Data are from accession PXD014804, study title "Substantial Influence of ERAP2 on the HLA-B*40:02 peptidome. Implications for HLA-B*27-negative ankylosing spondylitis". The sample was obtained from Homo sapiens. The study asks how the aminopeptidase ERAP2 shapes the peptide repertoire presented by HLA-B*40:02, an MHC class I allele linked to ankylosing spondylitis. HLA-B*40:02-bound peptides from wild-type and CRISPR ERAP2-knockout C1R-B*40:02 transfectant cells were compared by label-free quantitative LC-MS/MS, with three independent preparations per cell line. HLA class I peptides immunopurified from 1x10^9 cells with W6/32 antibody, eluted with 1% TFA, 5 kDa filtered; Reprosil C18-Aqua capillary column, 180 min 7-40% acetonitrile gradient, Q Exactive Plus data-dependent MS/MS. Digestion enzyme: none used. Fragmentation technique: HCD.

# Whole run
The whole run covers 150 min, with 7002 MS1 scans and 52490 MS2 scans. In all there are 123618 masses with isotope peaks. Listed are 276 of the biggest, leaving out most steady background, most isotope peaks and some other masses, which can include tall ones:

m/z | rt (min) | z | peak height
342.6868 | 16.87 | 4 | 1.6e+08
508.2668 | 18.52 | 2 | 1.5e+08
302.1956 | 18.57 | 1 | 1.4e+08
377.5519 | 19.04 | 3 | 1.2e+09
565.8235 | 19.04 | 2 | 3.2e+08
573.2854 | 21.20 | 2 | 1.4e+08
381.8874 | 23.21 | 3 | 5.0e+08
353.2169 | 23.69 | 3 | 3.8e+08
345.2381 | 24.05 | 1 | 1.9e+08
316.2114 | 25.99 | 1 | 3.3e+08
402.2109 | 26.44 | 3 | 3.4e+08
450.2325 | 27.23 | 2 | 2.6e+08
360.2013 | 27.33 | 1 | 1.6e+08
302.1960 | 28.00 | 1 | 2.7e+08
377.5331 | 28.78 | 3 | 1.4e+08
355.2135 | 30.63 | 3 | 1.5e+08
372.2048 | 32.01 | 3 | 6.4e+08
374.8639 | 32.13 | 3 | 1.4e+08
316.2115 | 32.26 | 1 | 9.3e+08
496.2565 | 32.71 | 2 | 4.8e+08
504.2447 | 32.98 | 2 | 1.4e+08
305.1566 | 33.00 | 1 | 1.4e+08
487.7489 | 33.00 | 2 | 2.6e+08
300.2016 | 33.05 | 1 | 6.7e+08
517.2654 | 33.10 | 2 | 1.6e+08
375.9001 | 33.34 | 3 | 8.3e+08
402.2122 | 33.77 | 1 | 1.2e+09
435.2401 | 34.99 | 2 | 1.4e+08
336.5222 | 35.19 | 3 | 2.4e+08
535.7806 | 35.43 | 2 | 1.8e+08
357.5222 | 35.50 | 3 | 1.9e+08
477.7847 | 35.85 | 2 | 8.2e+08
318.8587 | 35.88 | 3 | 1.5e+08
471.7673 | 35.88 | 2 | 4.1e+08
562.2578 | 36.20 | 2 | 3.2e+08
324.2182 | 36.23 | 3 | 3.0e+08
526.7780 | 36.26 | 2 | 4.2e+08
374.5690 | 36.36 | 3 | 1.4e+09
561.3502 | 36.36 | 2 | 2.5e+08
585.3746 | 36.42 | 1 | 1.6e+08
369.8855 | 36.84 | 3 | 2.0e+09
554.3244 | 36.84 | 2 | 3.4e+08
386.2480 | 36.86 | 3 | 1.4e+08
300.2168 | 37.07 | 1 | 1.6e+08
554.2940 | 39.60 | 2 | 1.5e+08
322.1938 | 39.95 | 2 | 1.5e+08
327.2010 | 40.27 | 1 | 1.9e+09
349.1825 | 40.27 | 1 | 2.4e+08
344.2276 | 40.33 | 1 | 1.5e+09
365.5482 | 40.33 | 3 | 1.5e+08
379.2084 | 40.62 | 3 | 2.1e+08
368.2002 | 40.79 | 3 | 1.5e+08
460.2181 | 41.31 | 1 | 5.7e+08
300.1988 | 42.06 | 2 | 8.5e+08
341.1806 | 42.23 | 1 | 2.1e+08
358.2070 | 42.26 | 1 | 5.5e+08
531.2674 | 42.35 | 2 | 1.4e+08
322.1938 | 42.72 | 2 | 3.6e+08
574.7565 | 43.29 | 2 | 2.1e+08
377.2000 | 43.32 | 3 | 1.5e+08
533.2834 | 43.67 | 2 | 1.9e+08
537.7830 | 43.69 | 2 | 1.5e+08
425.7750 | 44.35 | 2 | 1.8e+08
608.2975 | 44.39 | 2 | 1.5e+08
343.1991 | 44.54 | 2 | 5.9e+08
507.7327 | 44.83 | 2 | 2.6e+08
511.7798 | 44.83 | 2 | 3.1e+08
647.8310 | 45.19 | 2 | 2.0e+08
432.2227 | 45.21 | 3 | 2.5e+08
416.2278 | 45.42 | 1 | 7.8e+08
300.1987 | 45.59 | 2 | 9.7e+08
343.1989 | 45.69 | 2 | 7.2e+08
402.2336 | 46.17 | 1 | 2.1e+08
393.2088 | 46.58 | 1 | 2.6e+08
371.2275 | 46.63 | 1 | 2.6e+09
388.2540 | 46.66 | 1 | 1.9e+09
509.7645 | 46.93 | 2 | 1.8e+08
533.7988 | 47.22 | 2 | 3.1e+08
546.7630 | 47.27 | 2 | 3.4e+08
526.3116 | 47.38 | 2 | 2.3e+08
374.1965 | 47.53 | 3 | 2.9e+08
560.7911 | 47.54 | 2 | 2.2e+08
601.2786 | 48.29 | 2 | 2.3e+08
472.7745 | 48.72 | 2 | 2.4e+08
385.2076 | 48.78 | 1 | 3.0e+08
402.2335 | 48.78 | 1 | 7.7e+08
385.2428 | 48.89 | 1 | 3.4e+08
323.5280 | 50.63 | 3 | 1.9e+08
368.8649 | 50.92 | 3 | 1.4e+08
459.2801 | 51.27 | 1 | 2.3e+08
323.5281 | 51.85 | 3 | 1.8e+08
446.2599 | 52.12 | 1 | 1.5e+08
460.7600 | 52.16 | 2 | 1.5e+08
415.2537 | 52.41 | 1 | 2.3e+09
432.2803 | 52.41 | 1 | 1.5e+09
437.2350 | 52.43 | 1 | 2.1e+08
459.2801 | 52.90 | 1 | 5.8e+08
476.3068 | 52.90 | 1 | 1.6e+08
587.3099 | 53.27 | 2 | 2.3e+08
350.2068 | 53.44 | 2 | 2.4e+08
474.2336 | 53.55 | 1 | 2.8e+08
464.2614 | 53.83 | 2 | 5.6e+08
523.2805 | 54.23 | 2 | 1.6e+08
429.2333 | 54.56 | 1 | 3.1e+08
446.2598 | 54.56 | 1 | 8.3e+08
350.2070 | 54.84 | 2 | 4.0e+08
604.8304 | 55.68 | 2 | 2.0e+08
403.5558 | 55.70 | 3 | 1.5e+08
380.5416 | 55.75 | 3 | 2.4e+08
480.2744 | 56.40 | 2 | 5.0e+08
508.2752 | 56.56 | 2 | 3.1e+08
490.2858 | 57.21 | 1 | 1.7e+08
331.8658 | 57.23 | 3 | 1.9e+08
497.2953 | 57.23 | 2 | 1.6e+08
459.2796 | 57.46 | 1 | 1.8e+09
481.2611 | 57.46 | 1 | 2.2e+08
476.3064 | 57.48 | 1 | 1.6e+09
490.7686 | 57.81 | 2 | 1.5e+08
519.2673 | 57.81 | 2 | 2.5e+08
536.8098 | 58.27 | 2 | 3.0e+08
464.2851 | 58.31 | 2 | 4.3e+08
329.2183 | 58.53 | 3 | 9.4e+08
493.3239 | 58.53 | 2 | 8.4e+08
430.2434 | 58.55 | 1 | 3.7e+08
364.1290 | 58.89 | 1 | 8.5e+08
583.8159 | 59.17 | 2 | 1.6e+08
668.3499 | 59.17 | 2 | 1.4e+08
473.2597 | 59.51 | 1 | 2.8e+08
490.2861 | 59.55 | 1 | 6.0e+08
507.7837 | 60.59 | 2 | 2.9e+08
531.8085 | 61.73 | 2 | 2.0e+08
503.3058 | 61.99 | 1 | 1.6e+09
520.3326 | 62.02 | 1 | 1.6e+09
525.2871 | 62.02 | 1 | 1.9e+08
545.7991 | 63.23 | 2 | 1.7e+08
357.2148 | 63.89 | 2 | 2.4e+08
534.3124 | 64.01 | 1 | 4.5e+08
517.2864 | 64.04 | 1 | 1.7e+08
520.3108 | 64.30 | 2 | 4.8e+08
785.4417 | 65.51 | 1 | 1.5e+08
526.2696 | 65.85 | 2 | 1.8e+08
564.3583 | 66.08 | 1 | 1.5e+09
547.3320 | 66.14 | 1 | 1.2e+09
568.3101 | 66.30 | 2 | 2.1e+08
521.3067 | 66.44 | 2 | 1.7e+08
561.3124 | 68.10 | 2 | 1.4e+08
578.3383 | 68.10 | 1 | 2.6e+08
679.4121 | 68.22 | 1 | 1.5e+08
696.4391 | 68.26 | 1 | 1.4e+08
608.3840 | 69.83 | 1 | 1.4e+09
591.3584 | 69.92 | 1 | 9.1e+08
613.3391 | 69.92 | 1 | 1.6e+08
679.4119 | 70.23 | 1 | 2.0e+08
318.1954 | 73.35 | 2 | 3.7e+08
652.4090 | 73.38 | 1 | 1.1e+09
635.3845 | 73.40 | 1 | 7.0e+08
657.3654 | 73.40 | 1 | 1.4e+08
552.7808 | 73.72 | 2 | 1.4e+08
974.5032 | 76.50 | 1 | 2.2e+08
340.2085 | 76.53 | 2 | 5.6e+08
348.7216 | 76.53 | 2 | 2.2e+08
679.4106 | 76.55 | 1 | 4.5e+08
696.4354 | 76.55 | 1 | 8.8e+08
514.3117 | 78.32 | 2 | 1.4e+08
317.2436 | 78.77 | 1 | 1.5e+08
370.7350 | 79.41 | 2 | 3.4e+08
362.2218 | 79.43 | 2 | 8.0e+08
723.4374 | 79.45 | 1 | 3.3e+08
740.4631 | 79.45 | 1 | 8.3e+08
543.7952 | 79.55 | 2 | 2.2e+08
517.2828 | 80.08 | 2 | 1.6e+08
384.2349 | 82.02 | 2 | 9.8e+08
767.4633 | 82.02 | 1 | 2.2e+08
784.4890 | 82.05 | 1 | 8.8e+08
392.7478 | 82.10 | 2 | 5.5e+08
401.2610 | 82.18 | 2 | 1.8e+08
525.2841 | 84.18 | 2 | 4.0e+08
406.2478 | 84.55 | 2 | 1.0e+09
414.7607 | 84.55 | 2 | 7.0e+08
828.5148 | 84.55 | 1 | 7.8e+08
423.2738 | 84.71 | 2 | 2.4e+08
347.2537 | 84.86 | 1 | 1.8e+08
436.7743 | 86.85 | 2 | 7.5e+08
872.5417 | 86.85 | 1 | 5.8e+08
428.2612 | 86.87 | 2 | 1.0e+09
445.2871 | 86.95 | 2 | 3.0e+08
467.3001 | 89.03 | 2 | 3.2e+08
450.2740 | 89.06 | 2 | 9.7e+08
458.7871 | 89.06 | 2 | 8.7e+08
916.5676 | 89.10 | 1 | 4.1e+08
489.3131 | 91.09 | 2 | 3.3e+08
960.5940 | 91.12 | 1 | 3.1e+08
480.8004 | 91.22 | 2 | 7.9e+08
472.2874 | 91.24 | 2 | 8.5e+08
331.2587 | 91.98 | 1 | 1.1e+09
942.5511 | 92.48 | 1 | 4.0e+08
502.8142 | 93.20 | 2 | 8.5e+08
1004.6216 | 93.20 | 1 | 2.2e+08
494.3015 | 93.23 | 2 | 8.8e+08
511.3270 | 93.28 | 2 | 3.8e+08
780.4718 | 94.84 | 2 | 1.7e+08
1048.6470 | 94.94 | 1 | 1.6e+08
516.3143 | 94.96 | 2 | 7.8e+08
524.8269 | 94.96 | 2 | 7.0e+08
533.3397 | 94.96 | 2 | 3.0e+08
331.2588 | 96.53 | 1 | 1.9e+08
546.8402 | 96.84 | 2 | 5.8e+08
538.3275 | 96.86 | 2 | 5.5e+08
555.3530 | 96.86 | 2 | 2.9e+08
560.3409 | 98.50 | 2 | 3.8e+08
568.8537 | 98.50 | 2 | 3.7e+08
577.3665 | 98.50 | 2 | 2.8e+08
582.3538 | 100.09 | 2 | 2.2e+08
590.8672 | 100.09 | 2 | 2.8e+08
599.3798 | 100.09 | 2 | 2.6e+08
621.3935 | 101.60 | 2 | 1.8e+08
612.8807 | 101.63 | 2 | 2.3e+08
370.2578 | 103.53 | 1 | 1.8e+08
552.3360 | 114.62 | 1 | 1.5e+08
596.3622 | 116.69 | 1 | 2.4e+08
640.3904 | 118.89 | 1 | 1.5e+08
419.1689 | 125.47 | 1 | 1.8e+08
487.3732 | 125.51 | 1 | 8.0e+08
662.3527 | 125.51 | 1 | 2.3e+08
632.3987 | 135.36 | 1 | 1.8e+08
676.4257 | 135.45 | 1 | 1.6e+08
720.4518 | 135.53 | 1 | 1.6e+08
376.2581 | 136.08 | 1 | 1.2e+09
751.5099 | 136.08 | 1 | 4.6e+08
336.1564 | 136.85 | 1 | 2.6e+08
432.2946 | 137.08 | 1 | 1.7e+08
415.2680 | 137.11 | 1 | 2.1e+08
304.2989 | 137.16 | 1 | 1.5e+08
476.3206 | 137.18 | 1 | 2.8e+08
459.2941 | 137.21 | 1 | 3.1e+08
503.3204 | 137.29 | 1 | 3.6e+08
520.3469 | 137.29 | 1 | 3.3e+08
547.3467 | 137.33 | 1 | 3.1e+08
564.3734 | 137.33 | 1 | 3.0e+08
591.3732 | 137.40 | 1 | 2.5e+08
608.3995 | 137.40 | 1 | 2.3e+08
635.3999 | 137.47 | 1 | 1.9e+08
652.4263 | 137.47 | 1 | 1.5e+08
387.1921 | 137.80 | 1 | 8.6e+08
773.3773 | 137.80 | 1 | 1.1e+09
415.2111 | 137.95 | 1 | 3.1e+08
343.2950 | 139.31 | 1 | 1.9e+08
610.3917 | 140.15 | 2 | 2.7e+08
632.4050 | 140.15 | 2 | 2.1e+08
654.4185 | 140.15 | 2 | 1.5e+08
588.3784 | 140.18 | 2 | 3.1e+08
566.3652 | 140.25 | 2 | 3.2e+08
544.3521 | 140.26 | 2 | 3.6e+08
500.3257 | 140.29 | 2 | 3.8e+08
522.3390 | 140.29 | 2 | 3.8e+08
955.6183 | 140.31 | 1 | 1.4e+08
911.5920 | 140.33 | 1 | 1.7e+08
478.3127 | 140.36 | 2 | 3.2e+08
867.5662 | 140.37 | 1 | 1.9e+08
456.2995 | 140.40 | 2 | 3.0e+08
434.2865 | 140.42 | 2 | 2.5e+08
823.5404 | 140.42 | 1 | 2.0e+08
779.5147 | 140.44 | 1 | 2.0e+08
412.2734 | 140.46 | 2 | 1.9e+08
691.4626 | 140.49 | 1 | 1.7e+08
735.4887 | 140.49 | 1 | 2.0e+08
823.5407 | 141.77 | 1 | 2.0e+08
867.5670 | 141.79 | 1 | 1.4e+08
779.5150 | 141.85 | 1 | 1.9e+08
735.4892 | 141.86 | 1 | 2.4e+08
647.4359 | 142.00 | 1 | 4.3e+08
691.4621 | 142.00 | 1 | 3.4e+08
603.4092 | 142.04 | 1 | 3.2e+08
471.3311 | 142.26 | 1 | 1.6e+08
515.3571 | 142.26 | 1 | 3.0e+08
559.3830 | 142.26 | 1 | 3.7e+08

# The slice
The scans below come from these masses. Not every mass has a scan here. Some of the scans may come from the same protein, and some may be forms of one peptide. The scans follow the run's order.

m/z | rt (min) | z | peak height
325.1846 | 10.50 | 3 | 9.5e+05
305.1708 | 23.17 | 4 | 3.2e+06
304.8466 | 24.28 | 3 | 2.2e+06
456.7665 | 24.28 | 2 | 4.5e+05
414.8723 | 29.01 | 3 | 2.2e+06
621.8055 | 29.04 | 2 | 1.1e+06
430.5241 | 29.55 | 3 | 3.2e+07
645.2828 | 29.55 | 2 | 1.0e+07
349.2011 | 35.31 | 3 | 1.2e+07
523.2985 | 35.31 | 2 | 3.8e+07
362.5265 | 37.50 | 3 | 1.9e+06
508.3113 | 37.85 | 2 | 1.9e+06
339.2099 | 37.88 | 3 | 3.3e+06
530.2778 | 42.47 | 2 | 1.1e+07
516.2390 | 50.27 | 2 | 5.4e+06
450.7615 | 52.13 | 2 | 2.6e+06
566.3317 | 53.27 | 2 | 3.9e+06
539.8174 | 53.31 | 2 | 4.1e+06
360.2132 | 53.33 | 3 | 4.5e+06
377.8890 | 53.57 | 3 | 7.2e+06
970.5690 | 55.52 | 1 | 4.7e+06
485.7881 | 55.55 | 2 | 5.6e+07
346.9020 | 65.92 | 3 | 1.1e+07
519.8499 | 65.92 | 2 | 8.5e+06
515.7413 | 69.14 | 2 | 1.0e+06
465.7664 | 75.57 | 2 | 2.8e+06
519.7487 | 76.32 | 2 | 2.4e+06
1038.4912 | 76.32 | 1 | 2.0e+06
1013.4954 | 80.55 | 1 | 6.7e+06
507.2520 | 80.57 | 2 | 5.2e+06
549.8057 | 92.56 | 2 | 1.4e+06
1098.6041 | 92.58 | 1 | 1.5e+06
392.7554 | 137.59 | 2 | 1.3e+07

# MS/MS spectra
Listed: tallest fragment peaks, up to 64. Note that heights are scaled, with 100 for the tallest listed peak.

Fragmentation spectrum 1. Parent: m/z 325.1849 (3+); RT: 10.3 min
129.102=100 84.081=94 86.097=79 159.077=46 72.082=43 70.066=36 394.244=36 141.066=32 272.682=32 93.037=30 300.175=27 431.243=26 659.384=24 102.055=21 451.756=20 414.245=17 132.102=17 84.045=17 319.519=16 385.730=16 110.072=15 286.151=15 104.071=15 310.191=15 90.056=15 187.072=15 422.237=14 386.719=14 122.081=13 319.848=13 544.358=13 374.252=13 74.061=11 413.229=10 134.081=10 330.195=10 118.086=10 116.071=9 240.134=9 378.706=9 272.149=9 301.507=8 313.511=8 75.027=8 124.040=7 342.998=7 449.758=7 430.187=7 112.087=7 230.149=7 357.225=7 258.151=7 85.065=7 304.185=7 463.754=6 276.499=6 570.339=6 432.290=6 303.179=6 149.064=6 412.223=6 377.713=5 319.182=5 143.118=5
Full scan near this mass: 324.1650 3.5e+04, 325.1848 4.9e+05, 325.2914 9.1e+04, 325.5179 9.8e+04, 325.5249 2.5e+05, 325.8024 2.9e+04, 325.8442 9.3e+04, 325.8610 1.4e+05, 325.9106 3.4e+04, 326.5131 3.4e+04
Labelled peaks: {"90.056": "y1", "374.252": "y3", "544.358": "y5", "272.682": "y5++", "659.384": "y6", "330.195": "y6++", "394.244": "y7++", "187.072": "b2", "378.706": "b7++", "357.225": "y3-NH3", "385.730": "y7-NH3++", "449.758": "y8-H2O++", "159.077": "a2", "319.182": "p-H2O+++", "84.045": "immonium E-H2O", "84.081": "immonium K-NH3", "86.097": "immonium L/I", "102.055": "immonium E", "112.087": "immonium R-NH3"}
Proposed peptide: GEKDGIRKA
Conf.: confident
From: Hexokinase-2 (HK2, P52789)

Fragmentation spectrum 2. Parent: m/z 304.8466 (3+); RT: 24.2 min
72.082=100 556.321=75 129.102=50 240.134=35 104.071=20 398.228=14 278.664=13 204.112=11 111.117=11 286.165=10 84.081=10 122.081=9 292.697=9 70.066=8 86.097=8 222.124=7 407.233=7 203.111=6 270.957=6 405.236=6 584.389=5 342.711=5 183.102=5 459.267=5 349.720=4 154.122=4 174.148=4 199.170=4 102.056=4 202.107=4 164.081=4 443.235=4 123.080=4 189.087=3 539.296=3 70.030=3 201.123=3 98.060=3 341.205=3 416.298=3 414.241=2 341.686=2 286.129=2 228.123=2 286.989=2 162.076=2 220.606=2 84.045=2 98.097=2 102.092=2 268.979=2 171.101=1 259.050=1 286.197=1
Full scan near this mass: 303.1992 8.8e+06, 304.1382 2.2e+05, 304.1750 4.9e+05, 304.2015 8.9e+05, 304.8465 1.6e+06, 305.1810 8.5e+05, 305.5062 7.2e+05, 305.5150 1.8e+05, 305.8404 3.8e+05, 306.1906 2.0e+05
Labelled peaks: {"459.267": "y4", "556.321": "y5", "278.664": "y5++", "342.711": "y6++", "407.233": "y7++", "539.296": "y5-NH3", "398.228": "y7-H2O++", "201.123": "a2", "70.066": "immonium P", "72.082": "immonium V", "84.045": "immonium E-H2O", "84.081": "immonium K-NH3", "86.097": "immonium L/I", "102.056": "immonium E"}
Proposed peptide: VEKPGNRL
Conf.: confident
From: Mitochondrial import inner membrane translocase subunit Tim8 B (TIMM8B, Q9Y5J9)

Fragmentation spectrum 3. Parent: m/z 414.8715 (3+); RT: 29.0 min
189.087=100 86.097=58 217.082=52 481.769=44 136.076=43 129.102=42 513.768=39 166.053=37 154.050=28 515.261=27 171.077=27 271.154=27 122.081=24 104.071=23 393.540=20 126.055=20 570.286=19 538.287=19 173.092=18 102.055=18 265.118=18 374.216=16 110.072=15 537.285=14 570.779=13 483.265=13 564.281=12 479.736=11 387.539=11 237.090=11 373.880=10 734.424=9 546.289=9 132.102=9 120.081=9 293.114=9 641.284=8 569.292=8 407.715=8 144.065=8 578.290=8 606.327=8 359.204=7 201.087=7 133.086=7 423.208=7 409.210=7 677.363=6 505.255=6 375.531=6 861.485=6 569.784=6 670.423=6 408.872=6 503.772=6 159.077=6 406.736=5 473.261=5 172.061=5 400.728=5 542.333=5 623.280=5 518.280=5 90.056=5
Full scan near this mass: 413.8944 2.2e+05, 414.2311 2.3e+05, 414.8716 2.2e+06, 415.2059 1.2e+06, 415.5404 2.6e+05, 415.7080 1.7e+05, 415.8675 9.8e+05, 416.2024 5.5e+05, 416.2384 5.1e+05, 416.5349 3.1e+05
Labelled peaks: {"166.053": "y1", "237.090": "y2", "606.327": "y5", "734.424": "y6", "513.768": "y8++", "578.290": "y9++", "217.082": "b2", "173.092": "y2-CH4SO", "542.333": "y5-CH4SO", "670.423": "y6-CH4SO", "359.204": "y6-NH3++", "481.769": "y8-CH4SO++", "505.255": "y8-NH3++", "546.289": "y9-CH4SO++", "189.087": "a2", "393.540": "p-CH4SO+++", "408.872": "p-H2O+++", "86.097": "immonium L/I", "102.055": "immonium E", "136.076": "immonium Y", "409.210": "p-H2O+++ isotope"}
Proposed peptide: SEYEKKLQAM(ox)
Conf.: confident
From: Kinesin-like protein KIF21A (KIF21A, Q7Z4S6)

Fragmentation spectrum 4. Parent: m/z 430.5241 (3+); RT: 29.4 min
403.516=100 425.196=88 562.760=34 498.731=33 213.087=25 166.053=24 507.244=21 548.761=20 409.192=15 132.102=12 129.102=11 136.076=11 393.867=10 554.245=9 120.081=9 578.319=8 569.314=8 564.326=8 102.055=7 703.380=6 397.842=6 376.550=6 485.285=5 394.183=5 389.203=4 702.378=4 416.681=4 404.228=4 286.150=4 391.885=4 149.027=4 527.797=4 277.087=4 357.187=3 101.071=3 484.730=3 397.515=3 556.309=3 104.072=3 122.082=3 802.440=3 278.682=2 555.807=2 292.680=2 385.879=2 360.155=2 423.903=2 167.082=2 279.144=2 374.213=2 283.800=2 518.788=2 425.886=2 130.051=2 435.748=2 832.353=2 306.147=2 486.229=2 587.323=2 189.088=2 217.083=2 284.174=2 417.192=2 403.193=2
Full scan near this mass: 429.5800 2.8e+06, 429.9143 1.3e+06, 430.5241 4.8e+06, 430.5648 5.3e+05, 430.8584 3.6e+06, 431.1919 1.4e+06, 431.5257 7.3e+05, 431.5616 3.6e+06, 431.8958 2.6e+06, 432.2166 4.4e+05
Labelled peaks: {"166.053": "y1", "425.196": "b6++", "498.731": "b7++", "562.760": "b8++", "277.087": "y2-NH3", "832.353": "b6-NH3", "416.681": "b6-NH3++", "554.245": "b8-NH3++", "409.192": "p-CH4SO+++", "101.071": "immonium Q", "102.055": "immonium E", "120.081": "immonium F", "136.076": "immonium Y"}
Proposed peptide: YERREDFQM(ox)
Conf.: probable
From: Dedicator of cytokinesis protein 2 (DOCK2, Q92608)

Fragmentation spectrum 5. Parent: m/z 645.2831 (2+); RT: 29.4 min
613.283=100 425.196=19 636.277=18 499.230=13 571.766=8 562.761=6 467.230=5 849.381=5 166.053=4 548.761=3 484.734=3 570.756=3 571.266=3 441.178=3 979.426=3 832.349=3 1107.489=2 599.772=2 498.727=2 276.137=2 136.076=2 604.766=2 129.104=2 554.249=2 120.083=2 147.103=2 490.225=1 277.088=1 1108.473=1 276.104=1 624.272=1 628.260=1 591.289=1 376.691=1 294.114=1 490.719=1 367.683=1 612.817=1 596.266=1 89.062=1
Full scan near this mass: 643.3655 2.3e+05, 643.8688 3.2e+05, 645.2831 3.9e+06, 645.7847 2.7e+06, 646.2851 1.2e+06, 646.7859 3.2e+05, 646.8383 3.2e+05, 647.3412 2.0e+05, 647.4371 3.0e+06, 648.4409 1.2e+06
The same neutral mass as scan 4, at another charge and at about the same time. Recurring here: that scan's b6++, b7++, b8++ and y1.
Labelled peaks: {"166.053": "y1", "294.114": "y2", "441.178": "y3", "499.230": "y7++", "367.683": "b5++", "849.381": "b6", "425.196": "b6++", "498.727": "b7++", "562.761": "b8++", "277.088": "y2-NH3", "467.230": "y7-CH4SO++", "490.719": "y7-NH3++", "1108.473": "y8-H2O", "832.349": "b6-NH3", "979.426": "b7-NH3", "1107.489": "b8-NH3", "554.249": "b8-NH3++", "613.283": "p-CH4SO++", "636.277": "p-H2O++", "120.083": "immonium F", "136.076": "immonium Y"}
Proposed peptide: YERREDFQM(ox)
Conf.: confident
From: Dedicator of cytokinesis protein 2 (DOCK2, Q92608)

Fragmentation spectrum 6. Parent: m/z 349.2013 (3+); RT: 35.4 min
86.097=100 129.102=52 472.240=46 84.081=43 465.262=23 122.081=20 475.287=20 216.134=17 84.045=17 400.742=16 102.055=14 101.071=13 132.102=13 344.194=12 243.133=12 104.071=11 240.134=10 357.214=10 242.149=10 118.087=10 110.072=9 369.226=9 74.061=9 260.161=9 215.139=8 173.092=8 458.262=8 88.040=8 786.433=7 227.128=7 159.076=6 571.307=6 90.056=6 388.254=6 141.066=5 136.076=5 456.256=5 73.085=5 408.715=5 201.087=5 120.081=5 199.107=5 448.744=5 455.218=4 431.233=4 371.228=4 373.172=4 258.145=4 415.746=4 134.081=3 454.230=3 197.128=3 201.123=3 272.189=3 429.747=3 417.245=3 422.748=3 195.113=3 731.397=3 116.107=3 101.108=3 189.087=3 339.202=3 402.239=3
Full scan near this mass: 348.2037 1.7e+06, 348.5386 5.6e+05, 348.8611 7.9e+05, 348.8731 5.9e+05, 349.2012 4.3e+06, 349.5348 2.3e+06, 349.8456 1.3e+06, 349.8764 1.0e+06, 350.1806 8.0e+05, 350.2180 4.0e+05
Labelled peaks: {"132.102": "y1", "260.161": "y2", "388.254": "y3", "475.287": "y4", "258.145": "b2", "357.214": "b3", "472.240": "b4", "571.307": "b5", "786.433": "b7", "242.149": "y2-H2O", "243.133": "y2-NH3", "371.228": "y3-NH3", "458.262": "y4-NH3", "240.134": "b2-H2O", "339.202": "b3-H2O", "454.230": "b4-H2O", "455.218": "b4-NH3", "448.744": "b8-H2O++", "101.108": "a1", "344.194": "int SKQ", "84.045": "immonium E-H2O", "84.081": "immonium K-NH3", "86.097": "immonium L/I", "88.040": "immonium D", "101.071": "immonium Q", "102.055": "immonium E"}
Proposed peptide: KEVDVSKQL
Conf.: confident
From: Small kinetochore-associated protein (KNSTRN, Q9Y448)

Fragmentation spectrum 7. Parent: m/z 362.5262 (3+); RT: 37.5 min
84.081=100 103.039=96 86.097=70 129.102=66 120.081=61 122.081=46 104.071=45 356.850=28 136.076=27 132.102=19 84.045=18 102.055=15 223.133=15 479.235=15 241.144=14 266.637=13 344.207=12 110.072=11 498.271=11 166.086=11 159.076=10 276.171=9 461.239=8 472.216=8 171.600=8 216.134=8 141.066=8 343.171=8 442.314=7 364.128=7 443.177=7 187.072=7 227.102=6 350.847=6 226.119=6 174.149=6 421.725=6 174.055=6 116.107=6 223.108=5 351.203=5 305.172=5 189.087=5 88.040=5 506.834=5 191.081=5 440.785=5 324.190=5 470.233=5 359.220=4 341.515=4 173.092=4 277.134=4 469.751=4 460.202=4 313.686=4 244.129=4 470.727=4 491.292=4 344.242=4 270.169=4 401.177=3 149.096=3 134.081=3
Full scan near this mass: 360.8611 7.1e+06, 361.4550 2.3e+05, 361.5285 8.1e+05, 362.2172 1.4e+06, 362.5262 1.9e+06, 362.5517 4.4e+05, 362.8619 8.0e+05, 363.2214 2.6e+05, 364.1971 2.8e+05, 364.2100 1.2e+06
Labelled peaks: {"166.086": "y1", "223.108": "y2", "351.203": "y3", "498.271": "y4", "313.686": "y5++", "421.725": "y7++", "479.235": "y8++", "244.129": "b2", "173.092": "b3++", "460.202": "b4", "305.172": "y5-NH3++", "470.233": "y8-H2O++", "470.727": "y8-NH3++", "226.119": "b2-H2O", "227.102": "b2-NH3", "443.177": "b4-NH3", "216.134": "a2", "356.850": "p-NH3+++", "84.081": "immonium K-NH3", "88.040": "immonium D", "120.081": "immonium F"}
Proposed peptide: KDTDKFKGF
Conf.: confident
From: Eukaryotic translation initiation factor 4H (EIF4H, Q15056)

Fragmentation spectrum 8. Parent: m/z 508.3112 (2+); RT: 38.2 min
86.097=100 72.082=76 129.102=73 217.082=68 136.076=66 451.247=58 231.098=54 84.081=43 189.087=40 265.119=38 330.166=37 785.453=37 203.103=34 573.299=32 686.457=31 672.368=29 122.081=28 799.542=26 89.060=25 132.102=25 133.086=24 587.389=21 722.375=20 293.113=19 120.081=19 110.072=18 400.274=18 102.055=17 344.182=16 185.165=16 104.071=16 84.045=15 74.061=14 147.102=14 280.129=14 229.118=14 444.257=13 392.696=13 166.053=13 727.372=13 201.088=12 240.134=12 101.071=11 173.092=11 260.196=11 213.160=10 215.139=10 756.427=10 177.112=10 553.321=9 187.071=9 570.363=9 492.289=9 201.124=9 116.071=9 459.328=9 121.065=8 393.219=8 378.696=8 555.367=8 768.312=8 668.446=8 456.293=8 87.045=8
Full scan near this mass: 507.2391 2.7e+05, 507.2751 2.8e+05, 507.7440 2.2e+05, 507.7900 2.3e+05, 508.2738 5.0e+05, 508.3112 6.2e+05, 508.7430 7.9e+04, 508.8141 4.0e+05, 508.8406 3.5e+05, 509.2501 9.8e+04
Labelled peaks: {"132.102": "y1", "260.196": "y2", "459.328": "y4", "587.389": "y5", "686.457": "y6", "799.542": "y7", "400.274": "y7++", "217.082": "b2", "330.166": "b3", "756.427": "b7", "570.363": "y5-NH3", "189.087": "a2", "456.293": "int QKAK", "72.082": "immonium V", "84.045": "immonium E-H2O", "84.081": "immonium K-NH3", "86.097": "immonium L/I", "101.071": "immonium Q", "102.055": "immonium E"}
Proposed peptide: SELVQKAKL
Conf.: confident
From: 14-3-3 protein beta/alpha (YWHAB, P31946)

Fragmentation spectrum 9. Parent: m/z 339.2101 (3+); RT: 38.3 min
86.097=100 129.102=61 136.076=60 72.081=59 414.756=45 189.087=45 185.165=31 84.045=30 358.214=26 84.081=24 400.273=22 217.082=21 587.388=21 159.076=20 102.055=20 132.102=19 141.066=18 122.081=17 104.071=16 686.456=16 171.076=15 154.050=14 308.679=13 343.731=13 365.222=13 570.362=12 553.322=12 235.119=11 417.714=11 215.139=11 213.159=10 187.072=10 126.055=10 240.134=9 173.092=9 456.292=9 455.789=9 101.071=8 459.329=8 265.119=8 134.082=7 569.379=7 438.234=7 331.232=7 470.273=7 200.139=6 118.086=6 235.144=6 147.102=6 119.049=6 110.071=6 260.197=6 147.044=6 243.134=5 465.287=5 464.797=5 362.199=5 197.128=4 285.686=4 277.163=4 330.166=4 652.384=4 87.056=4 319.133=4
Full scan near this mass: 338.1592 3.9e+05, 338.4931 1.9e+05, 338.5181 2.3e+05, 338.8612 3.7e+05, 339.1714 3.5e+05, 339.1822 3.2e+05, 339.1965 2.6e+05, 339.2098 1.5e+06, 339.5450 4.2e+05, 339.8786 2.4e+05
The same neutral mass as scan 8, in a different charge state and at about the same time. Recurring here: that scan's b2, b3, y1, y2, y4, y5, y6 and y7++.
Labelled peaks: {"132.102": "y1", "260.197": "y2", "331.232": "y3", "459.329": "y4", "587.388": "y5", "686.456": "y6", "343.731": "y6++", "400.273": "y7++", "464.797": "y8++", "217.082": "b2", "330.166": "b3", "570.362": "y5-NH3", "285.686": "y5-NH3++", "455.789": "y8-H2O++", "189.087": "a2", "456.292": "int QKAK", "72.081": "immonium V", "84.045": "immonium E-H2O", "84.081": "immonium K-NH3", "86.097": "immonium L/I", "101.071": "immonium Q", "102.055": "immonium E"}
Proposed peptide: SELVQKAKL
Conf.: confident
From: 14-3-3 protein beta/alpha (YWHAB, P31946)

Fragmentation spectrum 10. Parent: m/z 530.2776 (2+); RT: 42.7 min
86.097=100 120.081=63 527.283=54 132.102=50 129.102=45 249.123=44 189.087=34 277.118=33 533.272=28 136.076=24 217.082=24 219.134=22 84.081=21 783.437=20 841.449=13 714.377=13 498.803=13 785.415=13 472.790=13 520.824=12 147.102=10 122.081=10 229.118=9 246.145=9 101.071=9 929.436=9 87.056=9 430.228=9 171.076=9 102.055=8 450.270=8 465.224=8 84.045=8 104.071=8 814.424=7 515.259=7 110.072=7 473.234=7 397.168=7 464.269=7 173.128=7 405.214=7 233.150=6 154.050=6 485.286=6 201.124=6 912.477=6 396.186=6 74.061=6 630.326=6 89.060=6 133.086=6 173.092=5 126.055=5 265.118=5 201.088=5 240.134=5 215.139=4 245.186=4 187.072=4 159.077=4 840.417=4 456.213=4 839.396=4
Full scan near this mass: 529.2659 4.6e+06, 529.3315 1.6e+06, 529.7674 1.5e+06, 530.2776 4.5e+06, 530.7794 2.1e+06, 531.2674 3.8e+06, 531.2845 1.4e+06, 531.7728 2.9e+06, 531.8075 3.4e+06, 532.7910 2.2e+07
Labelled peaks: {"132.102": "y1", "246.145": "y2", "430.228": "y4", "527.283": "y5", "783.437": "y7", "912.477": "y8", "277.118": "b2", "405.214": "b3", "533.272": "b4", "630.326": "b5", "229.118": "y2-NH3", "515.259": "b4-H2O", "456.213": "b8-NH3++", "249.123": "a2", "396.186": "int PPSN", "84.045": "immonium E-H2O", "84.081": "immonium K-NH3", "86.097": "immonium L/I", "87.056": "immonium N", "101.071": "immonium Q", "102.055": "immonium E", "120.081": "immonium F"}
Proposed peptide: FEKQPPSNL
Conf.: confident
From: Transcription factor COE2 (EBF2, Q9HAK2) (or a close relative)

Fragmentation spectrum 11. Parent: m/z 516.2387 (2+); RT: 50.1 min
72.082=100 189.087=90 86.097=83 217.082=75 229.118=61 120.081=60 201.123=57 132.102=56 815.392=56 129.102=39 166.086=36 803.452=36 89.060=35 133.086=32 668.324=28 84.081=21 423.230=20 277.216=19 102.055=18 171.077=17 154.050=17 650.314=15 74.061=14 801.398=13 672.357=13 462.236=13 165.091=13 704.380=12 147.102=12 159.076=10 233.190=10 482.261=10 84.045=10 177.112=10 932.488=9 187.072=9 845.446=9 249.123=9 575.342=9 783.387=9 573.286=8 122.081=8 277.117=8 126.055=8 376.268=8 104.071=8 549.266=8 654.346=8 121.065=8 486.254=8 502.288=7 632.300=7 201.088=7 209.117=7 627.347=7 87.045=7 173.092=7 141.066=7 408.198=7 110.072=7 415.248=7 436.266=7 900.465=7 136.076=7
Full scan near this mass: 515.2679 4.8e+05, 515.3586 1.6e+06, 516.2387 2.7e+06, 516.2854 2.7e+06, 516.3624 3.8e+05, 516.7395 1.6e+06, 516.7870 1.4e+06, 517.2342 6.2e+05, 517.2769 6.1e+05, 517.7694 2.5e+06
Labelled peaks: {"166.086": "y1", "668.324": "y6", "815.392": "y7", "408.198": "y7++", "217.082": "b2", "549.266": "b5", "249.123": "y2-H2O", "650.314": "y6-H2O", "189.087": "a2", "462.236": "int EFGK", "74.061": "immonium T", "84.045": "immonium E-H2O", "84.081": "immonium K-NH3", "102.055": "immonium E", "120.081": "immonium F"}
Proposed peptide: SEFGKESTF
Conf.: likely
Other candidates: TDFEGKTSF, unlikely
The fragments do not clearly separate these candidates.
From: Protein PRR14L (PRR14L, Q5THK1), if the peptide is right

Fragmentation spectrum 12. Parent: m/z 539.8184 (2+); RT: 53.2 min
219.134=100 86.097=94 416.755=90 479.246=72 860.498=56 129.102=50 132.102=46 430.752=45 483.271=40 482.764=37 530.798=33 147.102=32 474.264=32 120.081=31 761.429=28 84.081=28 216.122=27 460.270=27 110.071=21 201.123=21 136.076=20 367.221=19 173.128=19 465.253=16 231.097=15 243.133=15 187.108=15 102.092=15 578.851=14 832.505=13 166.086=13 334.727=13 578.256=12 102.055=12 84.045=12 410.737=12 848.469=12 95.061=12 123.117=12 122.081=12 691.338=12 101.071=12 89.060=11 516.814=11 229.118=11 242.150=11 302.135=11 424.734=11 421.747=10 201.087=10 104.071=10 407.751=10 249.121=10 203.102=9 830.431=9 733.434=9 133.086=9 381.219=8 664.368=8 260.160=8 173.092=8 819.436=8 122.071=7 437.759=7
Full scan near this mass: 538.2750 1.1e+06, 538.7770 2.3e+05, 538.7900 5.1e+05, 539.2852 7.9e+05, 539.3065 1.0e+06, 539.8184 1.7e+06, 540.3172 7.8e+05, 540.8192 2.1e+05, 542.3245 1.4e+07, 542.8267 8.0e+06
Labelled peaks: {"132.102": "y1", "219.134": "y2", "761.429": "b6", "381.219": "b6++", "860.498": "b7", "430.752": "b7++", "474.264": "b8++", "201.123": "y2-H2O", "421.747": "b7-H2O++", "249.121": "a2", "733.434": "a6", "832.505": "a7", "84.045": "immonium E-H2O", "84.081": "immonium K-NH3", "86.097": "immonium L/I", "102.055": "immonium E", "120.081": "immonium F"}
Proposed peptide: FERKSIVSL
Conf.: probable
From: Protein PRR14L (PRR14L, Q5THK1)

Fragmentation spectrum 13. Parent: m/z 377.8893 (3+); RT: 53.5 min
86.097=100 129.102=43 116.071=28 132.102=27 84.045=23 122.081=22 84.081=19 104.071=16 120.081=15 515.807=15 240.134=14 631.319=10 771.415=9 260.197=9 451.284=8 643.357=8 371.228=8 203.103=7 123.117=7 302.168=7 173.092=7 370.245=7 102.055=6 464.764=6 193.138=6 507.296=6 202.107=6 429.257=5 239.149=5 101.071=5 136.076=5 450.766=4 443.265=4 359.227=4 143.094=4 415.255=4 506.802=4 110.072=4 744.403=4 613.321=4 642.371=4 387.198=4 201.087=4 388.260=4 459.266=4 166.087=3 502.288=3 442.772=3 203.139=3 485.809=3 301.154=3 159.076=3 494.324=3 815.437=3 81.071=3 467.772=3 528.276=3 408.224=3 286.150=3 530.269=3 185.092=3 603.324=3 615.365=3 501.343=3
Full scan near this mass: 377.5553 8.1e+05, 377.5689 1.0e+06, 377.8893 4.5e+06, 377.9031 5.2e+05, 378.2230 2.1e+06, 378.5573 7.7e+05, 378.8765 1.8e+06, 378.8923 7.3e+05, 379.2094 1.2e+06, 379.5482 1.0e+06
Labelled peaks: {"132.102": "y1", "260.197": "y2", "388.260": "y3", "501.343": "y4", "451.284": "y7++", "515.807": "y8++", "387.198": "b3", "631.319": "b5", "744.403": "b6", "370.245": "y3-H2O", "371.228": "y3-NH3", "442.772": "y7-NH3++", "506.802": "y8-H2O++", "507.296": "y8-NH3++", "203.103": "a2", "603.324": "a5", "286.150": "int ER", "530.269": "int ERPF", "84.045": "immonium E-H2O", "84.081": "immonium K-NH3", "86.097": "immonium L/I", "101.071": "immonium Q", "102.055": "immonium E", "120.081": "immonium F"}
Proposed peptide: TERPFIQKL
Conf.: confident
From: Autophagy protein 5 (ATG5, Q9H1Y0)

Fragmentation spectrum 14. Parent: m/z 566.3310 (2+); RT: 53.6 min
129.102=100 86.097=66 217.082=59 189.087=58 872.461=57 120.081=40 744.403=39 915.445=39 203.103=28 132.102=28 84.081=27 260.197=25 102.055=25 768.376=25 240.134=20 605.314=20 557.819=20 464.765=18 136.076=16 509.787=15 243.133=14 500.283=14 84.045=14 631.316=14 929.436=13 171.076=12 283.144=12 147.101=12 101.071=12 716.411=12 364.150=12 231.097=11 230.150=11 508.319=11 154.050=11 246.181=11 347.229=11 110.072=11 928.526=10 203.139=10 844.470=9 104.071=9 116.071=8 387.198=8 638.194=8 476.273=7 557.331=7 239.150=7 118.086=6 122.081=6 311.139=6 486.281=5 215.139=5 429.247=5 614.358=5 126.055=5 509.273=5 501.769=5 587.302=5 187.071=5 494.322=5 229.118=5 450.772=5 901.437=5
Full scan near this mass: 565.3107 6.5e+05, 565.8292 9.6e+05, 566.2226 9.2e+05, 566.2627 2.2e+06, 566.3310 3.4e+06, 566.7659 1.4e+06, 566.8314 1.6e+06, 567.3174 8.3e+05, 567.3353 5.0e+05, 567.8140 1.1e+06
The same neutral mass as scan 13, at another charge and at about the same time. Recurring here: that scan's b3, b5, b6, y1 and y2.
Labelled peaks: {"132.102": "y1", "260.197": "y2", "231.097": "b2", "387.198": "b3", "631.316": "b5", "744.403": "b6", "872.461": "b7", "203.103": "a2", "716.411": "a6", "844.470": "a7", "557.819": "p-NH3++", "84.045": "immonium E-H2O", "84.081": "immonium K-NH3", "86.097": "immonium L/I", "101.071": "immonium Q", "102.055": "immonium E", "120.081": "immonium F"}
Proposed peptide: TERPFIQKL
Conf.: confident
From: Autophagy protein 5 (ATG5, Q9H1Y0)

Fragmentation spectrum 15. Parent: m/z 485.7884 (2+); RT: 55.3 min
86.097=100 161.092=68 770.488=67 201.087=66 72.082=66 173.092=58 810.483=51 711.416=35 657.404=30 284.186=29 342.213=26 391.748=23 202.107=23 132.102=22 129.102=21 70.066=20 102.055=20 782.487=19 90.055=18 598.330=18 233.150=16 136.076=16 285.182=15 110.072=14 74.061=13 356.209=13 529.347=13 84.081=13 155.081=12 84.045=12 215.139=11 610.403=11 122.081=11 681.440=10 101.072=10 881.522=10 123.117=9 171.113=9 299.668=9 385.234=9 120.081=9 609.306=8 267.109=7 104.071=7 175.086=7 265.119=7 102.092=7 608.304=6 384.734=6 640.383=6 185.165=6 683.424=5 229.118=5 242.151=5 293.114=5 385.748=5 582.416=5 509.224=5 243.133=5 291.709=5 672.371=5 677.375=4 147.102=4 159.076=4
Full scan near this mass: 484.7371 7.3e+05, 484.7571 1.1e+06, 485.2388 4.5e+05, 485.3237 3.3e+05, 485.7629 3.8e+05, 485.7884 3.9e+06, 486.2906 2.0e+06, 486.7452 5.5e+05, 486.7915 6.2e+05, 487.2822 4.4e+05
Labelled peaks: {"90.055": "y1", "161.092": "y2", "529.347": "y5", "657.404": "y6", "770.488": "y7", "385.748": "y7++", "201.087": "b2", "598.330": "b5", "299.668": "b5++", "711.416": "b6", "356.209": "b6++", "810.483": "b7", "881.522": "b8", "242.151": "y3-H2O", "640.383": "y6-NH3", "173.092": "a2", "683.424": "a6", "782.487": "a7", "171.113": "int VA", "215.139": "int EL-CO", "243.133": "int EL", "72.082": "immonium V", "84.045": "immonium E-H2O", "86.097": "immonium L/I", "101.072": "immonium Q", "102.055": "immonium E"}
Proposed peptide: AELQRLVAA
Conf.: confident
From: Mitochondrial import inner membrane translocase subunit Tim8 B (TIMM8B, Q9Y5J9)

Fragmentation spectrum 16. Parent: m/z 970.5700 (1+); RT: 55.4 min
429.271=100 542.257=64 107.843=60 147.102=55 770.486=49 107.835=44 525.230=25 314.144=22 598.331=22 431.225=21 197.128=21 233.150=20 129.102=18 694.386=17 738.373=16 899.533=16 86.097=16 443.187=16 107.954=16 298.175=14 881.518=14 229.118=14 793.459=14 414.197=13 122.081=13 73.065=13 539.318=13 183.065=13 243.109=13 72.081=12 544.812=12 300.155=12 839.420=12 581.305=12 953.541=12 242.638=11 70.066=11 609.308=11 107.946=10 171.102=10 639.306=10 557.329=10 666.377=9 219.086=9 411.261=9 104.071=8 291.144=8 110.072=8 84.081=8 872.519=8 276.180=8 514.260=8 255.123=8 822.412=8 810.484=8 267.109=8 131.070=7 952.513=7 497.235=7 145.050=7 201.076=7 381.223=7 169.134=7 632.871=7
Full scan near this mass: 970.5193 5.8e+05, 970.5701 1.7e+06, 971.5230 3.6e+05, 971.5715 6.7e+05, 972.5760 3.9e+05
The same neutral mass as scan 15, in a different charge state and at about the same time. Recurring here: scan 15's b5, b7, b8 and y7.
Labelled peaks: {"770.486": "y7", "899.533": "y8", "598.331": "b5", "810.484": "b7", "881.518": "b8", "581.305": "b5-NH3", "694.386": "b6-NH3", "793.459": "b7-NH3", "953.541": "p-NH3", "72.081": "immonium V", "86.097": "immonium L/I"}
Proposed peptide: AELQRLVAA
Conf.: confident
From: Mitochondrial import inner membrane translocase subunit Tim8 B (TIMM8B, Q9Y5J9)

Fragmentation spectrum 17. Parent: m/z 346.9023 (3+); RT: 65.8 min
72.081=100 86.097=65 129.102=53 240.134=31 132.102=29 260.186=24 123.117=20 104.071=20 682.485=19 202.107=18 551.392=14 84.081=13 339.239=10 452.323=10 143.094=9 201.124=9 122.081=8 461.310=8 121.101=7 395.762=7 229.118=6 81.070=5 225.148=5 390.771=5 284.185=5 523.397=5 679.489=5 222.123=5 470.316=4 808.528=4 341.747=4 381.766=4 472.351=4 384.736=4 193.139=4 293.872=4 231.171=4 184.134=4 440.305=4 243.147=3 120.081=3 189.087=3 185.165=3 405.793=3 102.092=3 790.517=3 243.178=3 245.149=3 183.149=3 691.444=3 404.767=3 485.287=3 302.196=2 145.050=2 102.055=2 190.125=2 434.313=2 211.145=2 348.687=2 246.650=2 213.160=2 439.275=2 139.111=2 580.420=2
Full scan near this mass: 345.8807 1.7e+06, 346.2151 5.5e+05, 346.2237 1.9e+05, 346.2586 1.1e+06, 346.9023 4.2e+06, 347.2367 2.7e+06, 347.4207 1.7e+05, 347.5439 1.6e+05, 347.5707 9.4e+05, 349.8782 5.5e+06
Labelled peaks: {"132.102": "y1", "231.171": "y2", "472.351": "y4", "682.485": "y6", "341.747": "y6++", "405.793": "y7++", "470.316": "y8++", "229.118": "b2", "808.528": "b7", "404.767": "b7++", "213.160": "y2-H2O", "461.310": "y8-H2O++", "790.517": "b7-H2O", "395.762": "b7-H2O++", "201.124": "a2", "183.149": "int PL-CO", "211.145": "int PL", "339.239": "int KPL", "452.323": "int PLKL", "551.392": "int PLKLV", "72.081": "immonium V", "84.081": "immonium K-NH3", "86.097": "immonium L/I", "102.055": "immonium E"}
Proposed peptide: VEKPLKLVL
Conf.: confident
From: Bromodomain-containing protein 7 (BRD7, Q9NPI1)

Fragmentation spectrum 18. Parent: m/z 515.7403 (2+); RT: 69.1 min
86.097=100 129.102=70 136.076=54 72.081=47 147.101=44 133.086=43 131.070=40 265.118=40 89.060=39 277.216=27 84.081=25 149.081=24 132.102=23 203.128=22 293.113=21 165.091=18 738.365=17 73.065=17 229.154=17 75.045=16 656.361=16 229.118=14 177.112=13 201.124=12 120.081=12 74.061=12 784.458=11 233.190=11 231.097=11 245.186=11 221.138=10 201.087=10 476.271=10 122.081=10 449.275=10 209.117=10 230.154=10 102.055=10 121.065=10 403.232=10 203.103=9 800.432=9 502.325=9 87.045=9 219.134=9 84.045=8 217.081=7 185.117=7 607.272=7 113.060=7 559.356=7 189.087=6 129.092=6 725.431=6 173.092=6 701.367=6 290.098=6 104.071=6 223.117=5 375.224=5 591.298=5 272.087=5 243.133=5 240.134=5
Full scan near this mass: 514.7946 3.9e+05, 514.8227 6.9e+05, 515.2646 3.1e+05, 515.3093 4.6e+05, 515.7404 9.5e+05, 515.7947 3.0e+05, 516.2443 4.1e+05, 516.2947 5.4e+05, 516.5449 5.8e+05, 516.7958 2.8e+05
Labelled peaks: {"132.102": "y1", "375.224": "y3", "476.271": "y4", "591.298": "y5", "738.365": "y6", "293.113": "b2", "229.118": "y2-H2O", "265.118": "a2", "74.061": "immonium T", "84.045": "immonium E-H2O", "84.081": "immonium K-NH3", "86.097": "immonium L/I", "102.055": "immonium E", "120.081": "immonium F", "136.076": "immonium Y"}
Proposed peptide: YEFDTKDL
Conf.: confident
From: Signal peptide peptidase (HM13, Q8TCT9)

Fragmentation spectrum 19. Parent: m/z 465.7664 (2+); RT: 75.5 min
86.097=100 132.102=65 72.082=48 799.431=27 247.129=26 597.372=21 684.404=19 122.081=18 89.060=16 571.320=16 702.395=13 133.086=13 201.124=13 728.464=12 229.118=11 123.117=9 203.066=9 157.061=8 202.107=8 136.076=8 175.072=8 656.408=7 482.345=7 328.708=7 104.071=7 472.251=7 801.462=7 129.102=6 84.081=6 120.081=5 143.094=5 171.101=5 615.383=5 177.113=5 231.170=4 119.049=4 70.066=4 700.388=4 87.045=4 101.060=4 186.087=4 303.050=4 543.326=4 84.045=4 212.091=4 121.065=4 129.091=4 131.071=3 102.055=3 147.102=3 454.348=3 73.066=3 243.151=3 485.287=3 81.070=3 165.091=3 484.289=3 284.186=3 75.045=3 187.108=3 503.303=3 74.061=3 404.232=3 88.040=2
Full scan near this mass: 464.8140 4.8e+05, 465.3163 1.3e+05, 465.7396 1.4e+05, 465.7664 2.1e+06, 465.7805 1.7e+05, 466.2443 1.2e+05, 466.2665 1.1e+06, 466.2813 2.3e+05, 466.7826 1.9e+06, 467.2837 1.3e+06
Labelled peaks: {"132.102": "y1", "247.129": "y2", "615.383": "y5", "728.464": "y6", "203.066": "b2", "472.251": "b4", "571.320": "b5", "684.404": "b6", "799.431": "b7", "229.118": "y2-H2O", "597.372": "y5-H2O", "175.072": "a2", "543.326": "a5", "656.408": "a6", "482.345": "int LRVI", "484.289": "int DLRV", "72.082": "immonium V", "86.097": "immonium L/I", "88.040": "immonium D"}
Proposed peptide: SDLRVIDL
Conf.: probable
From: Scaffold attachment factor B1 (SAFB, Q15424)

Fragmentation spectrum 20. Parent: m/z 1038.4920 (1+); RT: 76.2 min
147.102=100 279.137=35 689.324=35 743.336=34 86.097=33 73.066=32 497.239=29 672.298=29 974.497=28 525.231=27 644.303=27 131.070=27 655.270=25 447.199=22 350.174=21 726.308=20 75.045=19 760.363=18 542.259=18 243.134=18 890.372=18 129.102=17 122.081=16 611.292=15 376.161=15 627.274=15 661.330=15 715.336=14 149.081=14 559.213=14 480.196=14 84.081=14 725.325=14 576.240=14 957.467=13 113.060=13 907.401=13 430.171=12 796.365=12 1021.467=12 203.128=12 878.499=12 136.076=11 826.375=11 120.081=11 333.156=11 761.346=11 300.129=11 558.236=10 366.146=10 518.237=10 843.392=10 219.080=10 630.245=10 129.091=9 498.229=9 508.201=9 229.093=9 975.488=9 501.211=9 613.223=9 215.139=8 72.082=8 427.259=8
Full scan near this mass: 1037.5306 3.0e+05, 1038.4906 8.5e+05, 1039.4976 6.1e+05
Labelled peaks: {"279.137": "y2", "350.174": "y3", "497.239": "y4", "611.292": "y5", "725.325": "y6", "796.365": "y7", "243.134": "b2", "542.259": "b5", "689.324": "b6", "760.363": "b7", "907.401": "b8", "525.231": "b5-NH3", "672.298": "b6-NH3", "743.336": "b7-NH3", "890.372": "b8-NH3", "215.139": "a2", "661.330": "a6", "974.497": "p-CH4SO", "1021.467": "p-NH3", "300.129": "int ANN", "333.156": "int NFA", "366.146": "int FAM(ox)", "376.161": "int NNF", "447.199": "int ANNF", "86.097": "immonium L/I", "120.081": "immonium F"}
Proposed peptide: LEANNFAM(ox)L
Conf.: confident
From: Signal peptide peptidase (HM13, Q8TCT9)

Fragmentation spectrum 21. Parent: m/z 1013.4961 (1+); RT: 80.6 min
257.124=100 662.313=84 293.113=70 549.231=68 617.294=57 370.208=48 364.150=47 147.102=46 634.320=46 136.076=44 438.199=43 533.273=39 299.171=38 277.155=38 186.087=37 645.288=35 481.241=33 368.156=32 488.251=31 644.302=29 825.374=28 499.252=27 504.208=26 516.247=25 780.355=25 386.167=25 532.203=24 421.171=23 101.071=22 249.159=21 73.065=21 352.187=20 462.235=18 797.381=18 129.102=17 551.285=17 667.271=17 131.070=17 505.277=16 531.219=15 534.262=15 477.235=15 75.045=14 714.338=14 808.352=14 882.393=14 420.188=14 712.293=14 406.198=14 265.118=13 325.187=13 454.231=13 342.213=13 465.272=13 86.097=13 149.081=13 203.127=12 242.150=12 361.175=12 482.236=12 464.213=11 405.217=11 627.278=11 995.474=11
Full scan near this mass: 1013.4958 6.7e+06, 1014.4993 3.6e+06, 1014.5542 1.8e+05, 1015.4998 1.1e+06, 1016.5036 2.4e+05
Labelled peaks: {"352.187": "y3", "465.272": "y4", "293.113": "b2", "364.150": "b3", "421.171": "b4", "549.231": "b5", "662.313": "b6", "825.374": "b7", "882.393": "b8", "531.219": "b5-H2O", "532.203": "b5-NH3", "644.302": "b6-H2O", "645.288": "b6-NH3", "808.352": "b7-NH3", "265.118": "a2", "634.320": "a6", "797.381": "a7", "995.474": "p-H2O", "257.124": "int AGQ", "299.171": "int GQL", "370.208": "int AGQL", "386.167": "int EAGQ", "462.235": "int GQLY", "86.097": "immonium L/I", "101.071": "immonium Q", "136.076": "immonium Y"}
Proposed peptide: YEAGQLYGL
Conf.: confident
From: La-related protein 1 (LARP1, Q6PKG0)

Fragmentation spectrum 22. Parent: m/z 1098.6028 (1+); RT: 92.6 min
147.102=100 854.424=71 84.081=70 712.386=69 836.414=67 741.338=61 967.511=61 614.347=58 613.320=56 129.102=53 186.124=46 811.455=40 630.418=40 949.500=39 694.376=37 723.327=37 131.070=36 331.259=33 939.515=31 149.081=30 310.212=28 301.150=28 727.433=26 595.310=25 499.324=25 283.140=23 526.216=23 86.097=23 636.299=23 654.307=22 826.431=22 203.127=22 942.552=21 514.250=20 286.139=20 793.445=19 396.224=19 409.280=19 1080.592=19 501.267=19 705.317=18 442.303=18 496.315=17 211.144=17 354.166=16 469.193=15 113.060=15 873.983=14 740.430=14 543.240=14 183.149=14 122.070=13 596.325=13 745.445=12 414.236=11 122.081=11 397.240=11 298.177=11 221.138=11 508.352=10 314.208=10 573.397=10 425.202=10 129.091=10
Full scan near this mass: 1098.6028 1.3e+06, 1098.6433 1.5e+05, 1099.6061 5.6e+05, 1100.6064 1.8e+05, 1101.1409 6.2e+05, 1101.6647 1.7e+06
Labelled peaks: {"573.397": "y5", "630.418": "y6", "745.445": "y7", "354.166": "b3", "469.193": "b4", "526.216": "b5", "654.307": "b6", "741.338": "b7", "854.424": "b8", "967.511": "b9", "727.433": "y7-H2O", "636.299": "b6-H2O", "723.327": "b7-H2O", "836.414": "b8-H2O", "949.500": "b9-H2O", "826.431": "a8", "939.515": "a9", "1080.592": "p-H2O", "286.139": "int IDG", "301.150": "int DGK", "314.208": "int SLL", "414.236": "int IDGK", "442.303": "int KSLL", "84.081": "immonium K-NH3", "86.097": "immonium L/I"}
Proposed peptide: (pyro)-QEIDGKSLLL
Conf.: confident
From: Sterile alpha motif domain-containing protein 1 (SAMD1, Q6SPF0) (or a close relative)

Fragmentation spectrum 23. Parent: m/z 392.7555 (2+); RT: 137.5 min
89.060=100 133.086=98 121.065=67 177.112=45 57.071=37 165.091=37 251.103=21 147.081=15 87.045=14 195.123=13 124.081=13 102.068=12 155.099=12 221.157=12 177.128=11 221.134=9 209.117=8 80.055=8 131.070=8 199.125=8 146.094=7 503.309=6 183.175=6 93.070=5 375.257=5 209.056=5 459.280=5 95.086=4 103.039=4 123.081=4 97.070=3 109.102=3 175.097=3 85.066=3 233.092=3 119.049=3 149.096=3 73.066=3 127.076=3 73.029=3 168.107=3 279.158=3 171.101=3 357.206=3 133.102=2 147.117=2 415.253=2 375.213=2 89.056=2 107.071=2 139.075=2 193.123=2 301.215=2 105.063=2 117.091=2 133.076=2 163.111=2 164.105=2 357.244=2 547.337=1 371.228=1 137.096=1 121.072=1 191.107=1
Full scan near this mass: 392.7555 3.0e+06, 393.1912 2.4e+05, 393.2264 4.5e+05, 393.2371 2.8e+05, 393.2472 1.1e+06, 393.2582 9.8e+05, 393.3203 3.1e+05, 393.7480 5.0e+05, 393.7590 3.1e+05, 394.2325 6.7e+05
Labelled peaks: none made
Proposed peptide: unassigned

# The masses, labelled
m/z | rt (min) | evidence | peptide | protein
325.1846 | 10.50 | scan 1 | GEKDGIRKA | HK2
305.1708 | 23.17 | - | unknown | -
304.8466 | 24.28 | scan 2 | VEKPGNRL | TIMM8B
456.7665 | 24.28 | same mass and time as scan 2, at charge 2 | VEKPGNRL | TIMM8B
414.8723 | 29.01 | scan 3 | SEYEKKLQAM(ox) | KIF21A
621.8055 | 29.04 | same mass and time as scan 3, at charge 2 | SEYEKKLQAM(ox) | KIF21A
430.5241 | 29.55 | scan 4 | YERREDFQM(ox) | DOCK2
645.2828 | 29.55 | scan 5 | YERREDFQM(ox) | DOCK2
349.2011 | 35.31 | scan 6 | KEVDVSKQL | KNSTRN
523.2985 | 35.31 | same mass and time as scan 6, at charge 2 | KEVDVSKQL | KNSTRN
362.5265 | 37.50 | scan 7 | KDTDKFKGF | EIF4H
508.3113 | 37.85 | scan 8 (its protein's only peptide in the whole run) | SELVQKAKL | YWHAB (rests on one peptide)
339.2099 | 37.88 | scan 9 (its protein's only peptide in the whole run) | SELVQKAKL | YWHAB (rests on one peptide)
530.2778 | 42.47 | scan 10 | FEKQPPSNL | EBF2 (or a close relative)
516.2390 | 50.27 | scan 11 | SEFGKESTF (uncertain) | PRR14L, if the peptide is right
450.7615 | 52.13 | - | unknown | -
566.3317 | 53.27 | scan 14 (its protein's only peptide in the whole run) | TERPFIQKL | ATG5 (rests on one peptide)
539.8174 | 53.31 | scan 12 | FERKSIVSL | PRR14L
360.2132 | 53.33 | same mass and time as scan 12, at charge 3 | FERKSIVSL | PRR14L
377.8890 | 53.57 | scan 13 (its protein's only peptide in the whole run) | TERPFIQKL | ATG5 (rests on one peptide)
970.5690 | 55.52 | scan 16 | AELQRLVAA | TIMM8B
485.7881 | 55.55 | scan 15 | AELQRLVAA | TIMM8B
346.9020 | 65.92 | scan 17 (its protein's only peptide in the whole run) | VEKPLKLVL | BRD7 (rests on one peptide)
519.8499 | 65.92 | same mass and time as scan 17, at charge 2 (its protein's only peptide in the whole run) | VEKPLKLVL | BRD7 (rests on one peptide)
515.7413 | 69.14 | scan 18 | YEFDTKDL | HM13
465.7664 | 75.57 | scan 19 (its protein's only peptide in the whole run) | SDLRVIDL | SAFB (rests on one peptide)
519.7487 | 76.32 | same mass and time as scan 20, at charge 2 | LEANNFAM(ox)L | HM13
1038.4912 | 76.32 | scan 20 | LEANNFAM(ox)L | HM13
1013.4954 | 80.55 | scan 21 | YEAGQLYGL | LARP1
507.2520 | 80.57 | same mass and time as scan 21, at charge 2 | YEAGQLYGL | LARP1
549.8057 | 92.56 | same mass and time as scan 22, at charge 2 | (pyro)-QEIDGKSLLL | SAMD1 (or a close relative)
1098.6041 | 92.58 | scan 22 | (pyro)-QEIDGKSLLL | SAMD1 (or a close relative)
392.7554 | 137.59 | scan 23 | unknown | -

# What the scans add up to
- Scans 2, 15 and 16: 2 peptides of Mitochondrial import inner membrane translocase subunit Tim8 B (TIMM8B, Q9Y5J9). These scans cover residues 10-18 and 41-48 of its 83 residues.
- Scans 18 and 20: 2 peptides of Signal peptide peptidase (HM13, Q8TCT9). These scans cover residues 156-163 and 253-261 of its 377 residues.